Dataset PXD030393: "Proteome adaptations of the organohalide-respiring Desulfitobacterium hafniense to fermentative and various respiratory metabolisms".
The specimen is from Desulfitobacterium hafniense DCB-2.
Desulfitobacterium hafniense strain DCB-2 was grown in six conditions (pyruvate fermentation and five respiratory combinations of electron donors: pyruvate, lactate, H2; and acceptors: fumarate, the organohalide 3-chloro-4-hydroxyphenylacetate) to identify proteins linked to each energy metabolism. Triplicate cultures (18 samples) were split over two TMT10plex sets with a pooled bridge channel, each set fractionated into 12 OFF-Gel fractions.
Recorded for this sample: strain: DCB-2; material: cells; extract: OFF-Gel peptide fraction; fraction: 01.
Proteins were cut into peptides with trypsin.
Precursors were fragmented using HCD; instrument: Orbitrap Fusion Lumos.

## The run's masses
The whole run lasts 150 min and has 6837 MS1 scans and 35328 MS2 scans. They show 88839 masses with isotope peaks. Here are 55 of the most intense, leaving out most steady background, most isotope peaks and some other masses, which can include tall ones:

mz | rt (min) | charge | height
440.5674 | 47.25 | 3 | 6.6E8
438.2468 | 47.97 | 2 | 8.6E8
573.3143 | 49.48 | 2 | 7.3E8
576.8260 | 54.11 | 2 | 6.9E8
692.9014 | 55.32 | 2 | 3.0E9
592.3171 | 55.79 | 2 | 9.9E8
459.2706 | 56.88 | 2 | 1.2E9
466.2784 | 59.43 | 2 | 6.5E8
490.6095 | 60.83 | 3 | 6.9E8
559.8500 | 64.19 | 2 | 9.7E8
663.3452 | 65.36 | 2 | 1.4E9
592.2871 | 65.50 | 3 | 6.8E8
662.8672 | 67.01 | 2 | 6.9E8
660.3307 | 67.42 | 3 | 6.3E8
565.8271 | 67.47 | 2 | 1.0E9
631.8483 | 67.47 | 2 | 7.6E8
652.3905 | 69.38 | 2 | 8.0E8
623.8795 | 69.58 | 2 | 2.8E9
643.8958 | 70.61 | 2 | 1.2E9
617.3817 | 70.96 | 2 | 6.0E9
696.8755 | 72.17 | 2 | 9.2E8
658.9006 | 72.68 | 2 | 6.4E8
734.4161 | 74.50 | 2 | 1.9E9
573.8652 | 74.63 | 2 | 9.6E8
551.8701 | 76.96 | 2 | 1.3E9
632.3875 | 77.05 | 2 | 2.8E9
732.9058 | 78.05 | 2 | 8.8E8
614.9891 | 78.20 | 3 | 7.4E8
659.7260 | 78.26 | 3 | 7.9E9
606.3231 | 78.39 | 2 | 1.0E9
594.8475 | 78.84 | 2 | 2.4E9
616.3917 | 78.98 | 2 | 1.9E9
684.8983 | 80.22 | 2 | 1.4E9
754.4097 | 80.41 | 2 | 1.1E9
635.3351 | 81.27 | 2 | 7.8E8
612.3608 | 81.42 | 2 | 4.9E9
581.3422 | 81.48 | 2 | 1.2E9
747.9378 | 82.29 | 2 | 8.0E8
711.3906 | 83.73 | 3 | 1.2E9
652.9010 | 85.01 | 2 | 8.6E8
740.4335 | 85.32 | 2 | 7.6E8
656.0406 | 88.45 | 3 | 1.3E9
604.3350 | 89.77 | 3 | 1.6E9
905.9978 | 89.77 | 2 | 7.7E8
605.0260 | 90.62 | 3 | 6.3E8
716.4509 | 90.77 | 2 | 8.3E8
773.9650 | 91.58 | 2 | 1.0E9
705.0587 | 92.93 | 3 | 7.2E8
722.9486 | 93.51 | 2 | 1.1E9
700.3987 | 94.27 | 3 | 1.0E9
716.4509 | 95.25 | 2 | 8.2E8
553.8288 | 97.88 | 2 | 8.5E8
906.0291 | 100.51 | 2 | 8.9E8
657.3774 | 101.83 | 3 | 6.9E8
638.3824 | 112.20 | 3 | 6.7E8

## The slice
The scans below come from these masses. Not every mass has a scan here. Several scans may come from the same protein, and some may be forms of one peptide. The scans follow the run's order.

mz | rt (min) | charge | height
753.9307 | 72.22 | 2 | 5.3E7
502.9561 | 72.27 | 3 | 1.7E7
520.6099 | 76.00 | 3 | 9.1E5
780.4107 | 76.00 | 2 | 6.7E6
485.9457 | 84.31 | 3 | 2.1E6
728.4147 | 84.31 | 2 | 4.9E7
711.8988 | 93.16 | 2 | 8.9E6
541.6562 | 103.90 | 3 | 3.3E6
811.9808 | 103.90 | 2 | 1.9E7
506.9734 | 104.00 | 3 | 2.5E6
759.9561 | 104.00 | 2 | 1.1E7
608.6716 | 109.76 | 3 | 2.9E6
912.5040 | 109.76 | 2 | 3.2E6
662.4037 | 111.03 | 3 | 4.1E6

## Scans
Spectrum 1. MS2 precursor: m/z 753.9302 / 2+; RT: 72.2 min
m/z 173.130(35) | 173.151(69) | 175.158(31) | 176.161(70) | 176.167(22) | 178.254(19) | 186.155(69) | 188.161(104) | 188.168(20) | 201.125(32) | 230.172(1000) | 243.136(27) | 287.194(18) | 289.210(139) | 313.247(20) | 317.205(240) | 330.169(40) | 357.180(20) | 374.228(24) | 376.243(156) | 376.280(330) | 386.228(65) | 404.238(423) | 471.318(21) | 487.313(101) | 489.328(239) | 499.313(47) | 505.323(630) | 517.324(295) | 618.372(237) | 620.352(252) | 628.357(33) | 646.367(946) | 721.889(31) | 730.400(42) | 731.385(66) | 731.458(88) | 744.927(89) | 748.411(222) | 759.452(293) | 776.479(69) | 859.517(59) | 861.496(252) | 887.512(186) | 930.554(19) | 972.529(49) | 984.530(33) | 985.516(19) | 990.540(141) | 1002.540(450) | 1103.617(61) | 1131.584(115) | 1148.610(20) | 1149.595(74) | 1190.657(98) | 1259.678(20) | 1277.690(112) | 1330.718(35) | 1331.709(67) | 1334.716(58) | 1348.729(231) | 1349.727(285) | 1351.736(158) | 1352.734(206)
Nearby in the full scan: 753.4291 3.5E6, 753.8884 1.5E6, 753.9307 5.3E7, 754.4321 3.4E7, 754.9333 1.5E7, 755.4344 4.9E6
Peptide: [+229.1629]-SSLELQDEK[+229.1629] [very high]
Interpreted peaks:
376.28	y1+
505.32	y2+
620.35	y3+
748.41	y4+
861.50	y5+
990.54	y6+
1103.62	y7+
1190.66	y8+
317.21	b1+
404.24	b2+
517.32	b3+
646.37	b4+
759.45	b5+
887.51	b6+
1002.54	b7+
1131.58	b8+
487.31	y2-H2O+
730.40	y4-H2O+
731.39	y4-NH3+
972.53	y6-H2O+
386.23	b2-H2O+
499.31	b3-H2O+
628.36	b4-H2O+
984.53	b7-H2O+
985.52	b7-NH3+
289.21	a1+
376.24	a2+
489.33	a3+
618.37	a4+
731.46	a5+
859.52	a6+
744.93	precursor-H2O++
173.13	SL-CO internal
201.13	SL internal
243.14	LE internal
330.17	SLE internal
357.18	LQD internal
230.17	whole tag

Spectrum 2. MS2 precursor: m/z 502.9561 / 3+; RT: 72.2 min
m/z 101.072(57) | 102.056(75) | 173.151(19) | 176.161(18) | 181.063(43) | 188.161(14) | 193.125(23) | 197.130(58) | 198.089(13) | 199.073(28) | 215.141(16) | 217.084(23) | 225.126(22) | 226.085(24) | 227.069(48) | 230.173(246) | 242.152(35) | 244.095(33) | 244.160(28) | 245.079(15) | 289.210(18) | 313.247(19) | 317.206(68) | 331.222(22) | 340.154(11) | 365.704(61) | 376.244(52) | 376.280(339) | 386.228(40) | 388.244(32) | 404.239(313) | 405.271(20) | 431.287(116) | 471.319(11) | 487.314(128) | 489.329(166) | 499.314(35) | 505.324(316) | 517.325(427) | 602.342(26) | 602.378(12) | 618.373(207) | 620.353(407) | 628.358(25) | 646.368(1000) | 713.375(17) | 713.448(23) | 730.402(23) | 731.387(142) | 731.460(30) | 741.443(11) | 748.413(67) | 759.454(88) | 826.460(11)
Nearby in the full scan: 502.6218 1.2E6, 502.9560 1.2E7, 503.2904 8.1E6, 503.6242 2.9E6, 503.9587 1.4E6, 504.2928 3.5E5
Same neutral mass as scan 1, at another charge and at about the same time. Shared peaks include scan 1's b2+, b3+, b4+, b5+, y1+, y2+, y3+ and y4+.
Peptide: [+229.1629]-SSLELQDEK[+229.1629] [very high]
Interpreted peaks:
376.28	y1+
505.32	y2+
620.35	y3+
748.41	y4+
317.21	b1+
404.24	b2+
517.33	b3+
646.37	b4+
759.45	b5+
487.31	y2-H2O+
244.16	y2-H2O++
602.34	y3-H2O+
730.40	y4-H2O+
731.39	y4-NH3+
365.70	y4-H2O++
386.23	b2-H2O+
499.31	b3-H2O+
628.36	b4-H2O+
741.44	b5-H2O+
289.21	a1+
376.24	a2+
489.33	a3+
618.37	a4+
731.46	a5+
217.08	DE-CO internal
227.07	DE-H2O internal
242.15	LQ internal
244.10	QD internal
245.08	DE internal
101.07	imm Q
102.06	imm E
230.17	whole tag

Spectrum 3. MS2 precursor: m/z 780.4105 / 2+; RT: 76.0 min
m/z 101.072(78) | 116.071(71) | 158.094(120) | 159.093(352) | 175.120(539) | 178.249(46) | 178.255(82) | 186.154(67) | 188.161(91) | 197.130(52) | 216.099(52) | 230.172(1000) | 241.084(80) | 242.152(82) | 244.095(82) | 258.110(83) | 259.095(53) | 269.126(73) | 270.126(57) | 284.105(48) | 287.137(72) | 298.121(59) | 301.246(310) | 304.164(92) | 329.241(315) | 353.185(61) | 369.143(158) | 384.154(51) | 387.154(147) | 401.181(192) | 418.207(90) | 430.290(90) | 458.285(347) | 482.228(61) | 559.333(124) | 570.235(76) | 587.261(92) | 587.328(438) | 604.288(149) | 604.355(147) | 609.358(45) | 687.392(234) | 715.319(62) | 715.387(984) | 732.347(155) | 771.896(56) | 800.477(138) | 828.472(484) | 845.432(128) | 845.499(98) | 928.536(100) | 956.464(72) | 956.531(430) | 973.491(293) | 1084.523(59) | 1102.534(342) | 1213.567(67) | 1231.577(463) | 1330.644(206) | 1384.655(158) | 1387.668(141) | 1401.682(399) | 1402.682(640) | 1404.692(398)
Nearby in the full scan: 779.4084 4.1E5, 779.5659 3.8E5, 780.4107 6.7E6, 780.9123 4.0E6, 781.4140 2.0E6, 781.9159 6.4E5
Peptide: [+229.1629]-VEEQIQWNER [very high]
Interpreted peaks:
175.12	y1+
304.16	y2+
418.21	y3+
604.29	y4+
732.35	y5+
845.43	y6+
973.49	y7+
1102.53	y8+
1231.58	y9+
329.24	b1+
458.29	b2+
587.33	b3+
715.39	b4+
828.47	b5+
956.53	b6+
158.09	y1-NH3+
287.14	y2-NH3+
401.18	y3-NH3+
587.26	y4-NH3+
715.32	y5-NH3+
956.46	y7-NH3+
1084.52	y8-H2O+
1213.57	y9-H2O+
301.25	a1+
430.29	a2+
559.33	a3+
687.39	a4+
800.48	a5+
928.54	a6+
771.90	precursor-NH3++
216.10	NE-CO internal
241.08	EE-H2O internal
242.15	QI internal
244.10	NE internal
258.11	EQ internal
259.10	EE internal
369.14	EEQ-H2O internal
387.15	EEQ internal
101.07	imm Q
159.09	imm W
230.17	whole tag

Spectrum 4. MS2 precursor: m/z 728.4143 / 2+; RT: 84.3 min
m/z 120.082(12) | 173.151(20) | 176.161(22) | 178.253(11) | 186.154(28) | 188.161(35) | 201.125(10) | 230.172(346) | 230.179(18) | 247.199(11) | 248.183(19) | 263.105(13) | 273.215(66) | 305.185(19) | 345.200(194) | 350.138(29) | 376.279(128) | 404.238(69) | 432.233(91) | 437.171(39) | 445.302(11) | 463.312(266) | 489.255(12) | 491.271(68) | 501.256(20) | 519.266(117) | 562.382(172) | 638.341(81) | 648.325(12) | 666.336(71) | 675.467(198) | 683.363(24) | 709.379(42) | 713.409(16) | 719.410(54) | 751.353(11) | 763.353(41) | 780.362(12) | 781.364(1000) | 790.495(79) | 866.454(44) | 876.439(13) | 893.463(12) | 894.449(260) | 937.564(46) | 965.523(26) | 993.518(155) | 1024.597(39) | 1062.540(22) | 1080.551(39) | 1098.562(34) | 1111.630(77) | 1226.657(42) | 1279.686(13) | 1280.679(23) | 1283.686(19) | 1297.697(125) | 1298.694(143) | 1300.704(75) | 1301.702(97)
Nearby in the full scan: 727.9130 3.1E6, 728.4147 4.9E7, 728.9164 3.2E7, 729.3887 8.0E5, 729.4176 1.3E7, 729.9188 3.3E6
Peptide: [+229.1629]-DSSFDIVSK[+229.1629] [very high]
Interpreted peaks:
376.28	y1+
463.31	y2+
562.38	y3+
675.47	y4+
790.50	y5+
937.56	y6+
1024.60	y7+
1111.63	y8+
345.20	b1+
432.23	b2+
519.27	b3+
666.34	b4+
781.36	b5+
894.45	b6+
993.52	b7+
1080.55	b8+
445.30	y2-H2O+
501.26	b3-H2O+
648.33	b4-H2O+
763.35	b5-H2O+
876.44	b6-H2O+
1062.54	b8-H2O+
404.24	a2+
491.27	a3+
638.34	a4+
866.45	a6+
965.52	a7+
719.41	precursor-H2O++
263.11	FD internal
350.14	SFD internal
437.17	SSFD internal
120.08	imm F
230.17	whole tag

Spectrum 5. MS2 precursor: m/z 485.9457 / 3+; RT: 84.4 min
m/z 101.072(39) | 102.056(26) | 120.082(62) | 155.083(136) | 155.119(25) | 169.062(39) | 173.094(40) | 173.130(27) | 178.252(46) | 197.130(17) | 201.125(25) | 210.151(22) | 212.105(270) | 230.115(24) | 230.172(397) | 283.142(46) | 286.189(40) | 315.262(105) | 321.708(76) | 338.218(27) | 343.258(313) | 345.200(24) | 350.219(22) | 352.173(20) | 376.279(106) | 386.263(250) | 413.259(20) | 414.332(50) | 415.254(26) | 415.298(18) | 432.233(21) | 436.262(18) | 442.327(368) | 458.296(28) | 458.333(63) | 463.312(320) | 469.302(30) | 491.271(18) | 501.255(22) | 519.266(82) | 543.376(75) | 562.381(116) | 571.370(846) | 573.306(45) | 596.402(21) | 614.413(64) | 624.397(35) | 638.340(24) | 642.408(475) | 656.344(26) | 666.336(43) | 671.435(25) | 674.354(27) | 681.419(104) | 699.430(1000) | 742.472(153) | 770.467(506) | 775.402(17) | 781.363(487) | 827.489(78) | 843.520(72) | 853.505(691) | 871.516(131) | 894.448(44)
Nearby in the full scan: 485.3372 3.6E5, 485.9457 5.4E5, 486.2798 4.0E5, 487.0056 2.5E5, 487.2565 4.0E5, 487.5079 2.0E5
Same neutral mass as scan 4, in a different charge state and at about the same time. The peaks in common include scan 4's b2+, b3+, b4+, b5+, b6+, y1+, y2+ and y3+.
Peptide: [+229.1629]-DSSFDIVSK[+229.1629] [very high]
Interpreted peaks:
376.28	y1+
463.31	y2+
562.38	y3+
345.20	b1+
432.23	b2+
519.27	b3+
666.34	b4+
781.36	b5+
894.45	b6+
501.26	b3-H2O+
491.27	a3+
638.34	a4+
120.08	imm F
230.17	whole tag

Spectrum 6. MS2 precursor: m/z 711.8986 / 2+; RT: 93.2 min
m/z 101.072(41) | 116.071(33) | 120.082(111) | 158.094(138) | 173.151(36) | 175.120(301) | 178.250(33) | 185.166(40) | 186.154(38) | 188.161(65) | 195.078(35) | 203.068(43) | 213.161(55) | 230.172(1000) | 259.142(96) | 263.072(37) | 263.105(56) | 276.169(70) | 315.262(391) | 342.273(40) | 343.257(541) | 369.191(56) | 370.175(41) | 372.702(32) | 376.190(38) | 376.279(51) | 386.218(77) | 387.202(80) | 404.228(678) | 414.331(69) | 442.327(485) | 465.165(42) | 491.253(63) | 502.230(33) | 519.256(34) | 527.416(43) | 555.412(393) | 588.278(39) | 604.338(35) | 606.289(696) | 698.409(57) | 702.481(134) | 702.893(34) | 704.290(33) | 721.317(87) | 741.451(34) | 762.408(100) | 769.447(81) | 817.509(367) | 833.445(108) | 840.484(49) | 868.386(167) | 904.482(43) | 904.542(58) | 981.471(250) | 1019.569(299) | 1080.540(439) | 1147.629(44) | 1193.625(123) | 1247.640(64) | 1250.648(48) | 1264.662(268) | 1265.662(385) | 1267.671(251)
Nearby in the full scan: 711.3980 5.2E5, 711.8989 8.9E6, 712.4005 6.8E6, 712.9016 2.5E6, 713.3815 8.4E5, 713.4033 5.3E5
Peptide: [+229.1629]-IVLFDSDQTR [very high]
Interpreted peaks:
175.12	y1+
276.17	y2+
404.23	y3+
519.26	y4+
606.29	y5+
721.32	y6+
868.39	y7+
981.47	y8+
1080.54	y9+
343.26	b1+
442.33	b2+
555.41	b3+
702.48	b4+
817.51	b5+
904.54	b6+
1019.57	b7+
1147.63	b8+
158.09	y1-NH3+
259.14	y2-NH3+
386.22	y3-H2O+
387.20	y3-NH3+
502.23	y4-NH3+
588.28	y5-H2O+
704.29	y6-NH3+
315.26	a1+
414.33	a2+
527.42	a3+
702.89	precursor-H2O++
185.17	VL-CO internal
203.07	DS internal
213.16	VL internal
263.11	FD internal
376.19	LFD internal
465.17	FDSD internal
101.07	imm Q
120.08	imm F
230.17	whole tag

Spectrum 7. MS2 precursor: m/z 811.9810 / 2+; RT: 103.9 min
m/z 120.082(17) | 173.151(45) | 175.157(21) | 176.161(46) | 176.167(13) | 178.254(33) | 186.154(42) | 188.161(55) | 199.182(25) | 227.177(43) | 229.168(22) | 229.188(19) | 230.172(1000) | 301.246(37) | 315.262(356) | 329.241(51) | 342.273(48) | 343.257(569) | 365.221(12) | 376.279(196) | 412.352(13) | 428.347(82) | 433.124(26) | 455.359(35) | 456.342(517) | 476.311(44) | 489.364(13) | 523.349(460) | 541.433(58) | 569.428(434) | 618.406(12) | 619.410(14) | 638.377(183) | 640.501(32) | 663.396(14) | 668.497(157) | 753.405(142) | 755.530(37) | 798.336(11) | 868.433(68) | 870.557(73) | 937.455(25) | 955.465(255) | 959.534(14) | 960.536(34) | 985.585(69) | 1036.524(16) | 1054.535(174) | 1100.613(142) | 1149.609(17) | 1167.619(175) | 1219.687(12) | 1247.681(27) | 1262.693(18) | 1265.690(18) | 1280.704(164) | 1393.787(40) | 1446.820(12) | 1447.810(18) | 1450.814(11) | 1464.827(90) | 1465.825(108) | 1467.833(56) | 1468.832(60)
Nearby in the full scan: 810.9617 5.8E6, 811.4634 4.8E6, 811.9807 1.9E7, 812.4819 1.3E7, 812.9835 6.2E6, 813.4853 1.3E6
Peptide: [+229.1629]-IILVSDDDFK[+229.1629] [very high]
Interpreted peaks:
376.28	y1+
523.35	y2+
638.38	y3+
753.41	y4+
868.43	y5+
955.47	y6+
1054.54	y7+
1167.62	y8+
1280.70	y9+
343.26	b1+
456.34	b2+
569.43	b3+
668.50	b4+
755.53	b5+
870.56	b6+
985.59	b7+
1100.61	b8+
1247.68	b9+
937.46	y6-H2O+
1036.52	y7-H2O+
1149.61	y8-H2O+
1262.69	y9-H2O+
315.26	a1+
428.35	a2+
541.43	a3+
640.50	a4+
1219.69	a9+
199.18	IL-CO internal
227.18	IL internal
433.12	SDDD internal
120.08	imm F
230.17	whole tag

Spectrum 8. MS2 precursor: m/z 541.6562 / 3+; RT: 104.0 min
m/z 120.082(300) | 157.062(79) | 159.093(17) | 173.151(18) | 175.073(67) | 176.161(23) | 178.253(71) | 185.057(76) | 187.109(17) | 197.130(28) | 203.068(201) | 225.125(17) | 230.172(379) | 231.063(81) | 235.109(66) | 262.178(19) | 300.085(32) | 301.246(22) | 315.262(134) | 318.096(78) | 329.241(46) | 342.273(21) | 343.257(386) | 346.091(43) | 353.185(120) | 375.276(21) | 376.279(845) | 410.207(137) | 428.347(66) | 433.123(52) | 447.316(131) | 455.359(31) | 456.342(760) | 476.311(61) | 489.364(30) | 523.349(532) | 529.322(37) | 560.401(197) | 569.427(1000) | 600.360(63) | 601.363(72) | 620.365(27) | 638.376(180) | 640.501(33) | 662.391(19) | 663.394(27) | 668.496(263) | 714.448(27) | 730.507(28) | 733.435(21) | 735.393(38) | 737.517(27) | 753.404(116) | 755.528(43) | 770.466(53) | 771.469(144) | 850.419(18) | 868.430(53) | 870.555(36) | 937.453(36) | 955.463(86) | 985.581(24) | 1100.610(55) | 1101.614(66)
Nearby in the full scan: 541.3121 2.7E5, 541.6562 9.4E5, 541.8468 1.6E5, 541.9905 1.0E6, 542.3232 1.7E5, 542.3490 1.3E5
The same neutral mass as scan 7, at another charge and at about the same time. The peaks in common include scan 7's b7+, b8+, y1+, y2+, y3+, y4+, y5+ and y6+.
Peptide: [+229.1629]-IILVSDDDFK[+229.1629] [very high]
Interpreted peaks:
376.28	y1+
523.35	y2+
262.18	y2++
638.38	y3+
753.40	y4+
868.43	y5+
955.46	y6+
343.26	b1+
456.34	b2+
569.43	b3+
668.50	b4+
755.53	b5+
870.56	b6+
985.58	b7+
1100.61	b8+
620.37	y3-H2O+
735.39	y4-H2O+
850.42	y5-H2O+
937.45	y6-H2O+
737.52	b5-H2O+
315.26	a1+
428.35	a2+
640.50	a4+
175.07	SD-CO internal
185.06	SD-H2O internal
187.11	VS internal
203.07	SD internal
231.06	DD internal
300.09	SDD-H2O internal
318.10	SDD internal
346.09	DDD internal
433.12	SDDD internal
120.08	imm F
230.17	whole tag
1101.61	b8+ 13C

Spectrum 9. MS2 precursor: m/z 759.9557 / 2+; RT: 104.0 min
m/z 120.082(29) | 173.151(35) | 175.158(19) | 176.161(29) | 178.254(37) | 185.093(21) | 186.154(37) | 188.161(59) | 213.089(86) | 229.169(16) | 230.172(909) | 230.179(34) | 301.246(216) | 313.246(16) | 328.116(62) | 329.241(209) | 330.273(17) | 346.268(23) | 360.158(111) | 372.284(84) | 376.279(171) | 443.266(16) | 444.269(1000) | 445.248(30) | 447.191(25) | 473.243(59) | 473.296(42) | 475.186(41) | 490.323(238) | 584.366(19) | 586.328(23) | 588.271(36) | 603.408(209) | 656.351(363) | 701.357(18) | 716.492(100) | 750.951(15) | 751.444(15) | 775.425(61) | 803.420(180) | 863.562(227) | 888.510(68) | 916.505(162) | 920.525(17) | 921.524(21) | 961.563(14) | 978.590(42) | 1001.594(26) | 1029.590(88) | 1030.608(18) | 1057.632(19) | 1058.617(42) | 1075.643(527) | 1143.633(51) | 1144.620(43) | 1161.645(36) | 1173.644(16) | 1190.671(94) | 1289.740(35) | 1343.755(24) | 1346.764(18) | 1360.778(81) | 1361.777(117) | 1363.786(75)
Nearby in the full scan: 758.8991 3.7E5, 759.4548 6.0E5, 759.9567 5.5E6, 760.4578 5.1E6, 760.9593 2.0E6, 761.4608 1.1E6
Peptide: [+229.1629]-VDPDFLLNK[+229.1629] [very high]
Interpreted peaks:
376.28	y1+
490.32	y2+
603.41	y3+
716.49	y4+
863.56	y5+
978.59	y6+
1075.64	y7+
1190.67	y8+
329.24	b1+
444.27	b2+
656.35	b4+
803.42	b5+
916.51	b6+
1029.59	b7+
1143.63	b8+
473.30	y2-NH3+
961.56	y6-NH3+
1057.63	y7-H2O+
1058.62	y7-NH3+
1173.64	y8-NH3+
301.25	a1+
775.43	a5+
888.51	a6+
1001.59	a7+
750.95	precursor-H2O++
751.44	precursor-NH3++
185.09	DP-CO internal
213.09	DP internal
328.12	DPD internal
360.16	PDF internal
473.24	PDFL internal
475.19	DPDF internal
586.33	PDFLL internal
120.08	imm F
230.17	whole tag

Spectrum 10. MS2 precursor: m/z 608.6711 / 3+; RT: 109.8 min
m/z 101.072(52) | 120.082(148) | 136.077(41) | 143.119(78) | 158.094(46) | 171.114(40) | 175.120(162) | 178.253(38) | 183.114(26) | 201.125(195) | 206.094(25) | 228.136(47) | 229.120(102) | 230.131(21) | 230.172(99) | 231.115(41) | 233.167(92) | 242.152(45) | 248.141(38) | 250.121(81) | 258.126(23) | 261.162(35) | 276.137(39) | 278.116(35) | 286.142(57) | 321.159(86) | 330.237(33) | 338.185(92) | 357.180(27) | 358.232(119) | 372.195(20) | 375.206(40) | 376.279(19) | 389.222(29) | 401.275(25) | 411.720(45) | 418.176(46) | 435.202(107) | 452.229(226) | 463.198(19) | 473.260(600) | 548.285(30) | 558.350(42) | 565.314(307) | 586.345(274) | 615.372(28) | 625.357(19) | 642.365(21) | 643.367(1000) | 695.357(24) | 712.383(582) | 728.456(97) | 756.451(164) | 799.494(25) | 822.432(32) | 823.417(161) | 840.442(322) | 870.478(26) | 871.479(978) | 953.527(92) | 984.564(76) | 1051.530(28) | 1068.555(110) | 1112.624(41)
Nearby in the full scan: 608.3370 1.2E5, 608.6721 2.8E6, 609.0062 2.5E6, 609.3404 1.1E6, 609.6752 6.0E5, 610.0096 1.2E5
Peptide: [+229.1629]-QDLGIDLQFINYR [very high]
Interpreted peaks:
175.12	y1+
338.19	y2+
452.23	y3+
565.31	y4+
712.38	y5+
840.44	y6+
953.53	y7+
1068.56	y8+
358.23	b1+
473.26	b2+
586.35	b3+
643.37	b4+
756.45	b5+
871.48	b6+
984.56	b7+
1112.62	b8+
158.09	y1-NH3+
321.16	y2-NH3+
435.20	y3-NH3+
548.29	y4-NH3+
695.36	y5-NH3+
823.42	y6-NH3+
1051.53	y8-NH3+
625.36	b4-H2O+
330.24	a1+
558.35	a3+
615.37	a4+
728.46	a5+
143.12	LG-CO internal
171.11	LG internal
201.13	DL-CO internal
228.14	IN internal
229.12	DL internal
233.17	FI-CO internal
242.15	LQ internal
248.14	QF-CO internal
250.12	NY-CO internal
261.16	FI internal
276.14	QF internal
278.12	NY internal
286.14	DLG internal
357.18	DLQ internal
375.21	FIN internal
389.22	LQF internal
101.07	imm Q
120.08	imm F
136.08	imm Y
230.17	whole tag

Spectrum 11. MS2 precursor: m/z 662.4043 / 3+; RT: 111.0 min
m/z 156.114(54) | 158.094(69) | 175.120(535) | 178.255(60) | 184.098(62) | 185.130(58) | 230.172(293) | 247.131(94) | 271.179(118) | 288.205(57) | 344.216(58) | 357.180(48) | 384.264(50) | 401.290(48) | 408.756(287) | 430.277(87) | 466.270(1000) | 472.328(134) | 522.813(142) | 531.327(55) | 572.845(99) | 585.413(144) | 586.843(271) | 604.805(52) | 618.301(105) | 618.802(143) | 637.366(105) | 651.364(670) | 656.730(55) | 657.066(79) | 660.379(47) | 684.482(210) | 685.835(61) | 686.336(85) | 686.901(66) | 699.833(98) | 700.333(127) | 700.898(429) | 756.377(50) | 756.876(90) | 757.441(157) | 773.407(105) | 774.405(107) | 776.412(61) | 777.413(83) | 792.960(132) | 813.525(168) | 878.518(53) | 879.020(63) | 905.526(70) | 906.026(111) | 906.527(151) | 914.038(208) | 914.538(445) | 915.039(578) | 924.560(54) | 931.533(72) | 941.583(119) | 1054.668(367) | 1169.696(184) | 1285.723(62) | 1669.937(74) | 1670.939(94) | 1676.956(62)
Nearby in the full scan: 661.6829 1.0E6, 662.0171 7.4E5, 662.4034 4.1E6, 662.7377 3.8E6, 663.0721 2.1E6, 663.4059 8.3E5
Peptide: [+229.1629]-NK[+229.1629]DDLQEVIALLR [very high]
Interpreted peaks:
175.12	y1+
288.21	y2+
401.29	y3+
472.33	y4+
585.41	y5+
684.48	y6+
813.53	y7+
941.58	y8+
1054.67	y9+
1169.70	y10+
344.22	b1+
408.76	b3++
931.53	b4+
466.27	b4++
522.81	b5++
586.84	b6++
651.36	b7++
700.90	b8++
757.44	b9++
792.96	b10++
158.09	y1-NH3+
271.18	y2-NH3+
384.26	y3-NH3+
924.56	y8-NH3+
656.73	precursor-NH3+++
185.13	IA internal
357.18	DLQ internal
230.17	whole tag
657.07	precursor-NH3+++ 13C

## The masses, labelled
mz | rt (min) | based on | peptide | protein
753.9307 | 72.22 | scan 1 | [+229.1629]-SSLELQDEK[+229.1629] | Dhaf_3127
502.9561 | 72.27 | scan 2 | [+229.1629]-SSLELQDEK[+229.1629] | Dhaf_3127
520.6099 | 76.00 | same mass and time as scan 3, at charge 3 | [+229.1629]-VEEQIQWNER | Putative ATP-dependent helicase (B8FT03)
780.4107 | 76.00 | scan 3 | [+229.1629]-VEEQIQWNER | Putative ATP-dependent helicase (B8FT03)
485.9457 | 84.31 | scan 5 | [+229.1629]-DSSFDIVSK[+229.1629] | Dhaf_3127
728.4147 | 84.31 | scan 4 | [+229.1629]-DSSFDIVSK[+229.1629] | Dhaf_3127
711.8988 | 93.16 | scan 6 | [+229.1629]-IVLFDSDQTR | Putative ATP-dependent helicase (B8FT03)
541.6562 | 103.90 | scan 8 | [+229.1629]-IILVSDDDFK[+229.1629] | Dhaf_3127
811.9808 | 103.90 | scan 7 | [+229.1629]-IILVSDDDFK[+229.1629] | Dhaf_3127
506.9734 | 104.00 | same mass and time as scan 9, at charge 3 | [+229.1629]-VDPDFLLNK[+229.1629] | Putative ATP-dependent helicase (B8FT03)
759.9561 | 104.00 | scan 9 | [+229.1629]-VDPDFLLNK[+229.1629] | Putative ATP-dependent helicase (B8FT03)
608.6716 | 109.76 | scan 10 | [+229.1629]-QDLGIDLQFINYR | Dhaf_3127
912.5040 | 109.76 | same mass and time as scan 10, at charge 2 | [+229.1629]-QDLGIDLQFINYR | Dhaf_3127
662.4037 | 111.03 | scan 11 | [+229.1629]-NK[+229.1629]DDLQEVIALLR | Dhaf_3127

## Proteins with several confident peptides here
- Scans 1, 2, 4, 5, 7, 8, 10 and 11: 5 peptides of Nucleotide-binding protein Dhaf_3127 (Dhaf_3127, B8G089). These scans cover residues 4-12, 40-58, 137-149 and 151-163 of its 163 residues.
- Scans 3, 6 and 9: 3 peptides of Putative ATP-dependent helicase (Dhaf_4009, B8FT03). These scans cover residues 175-184, 251-260 and 367-375 of its 677 residues.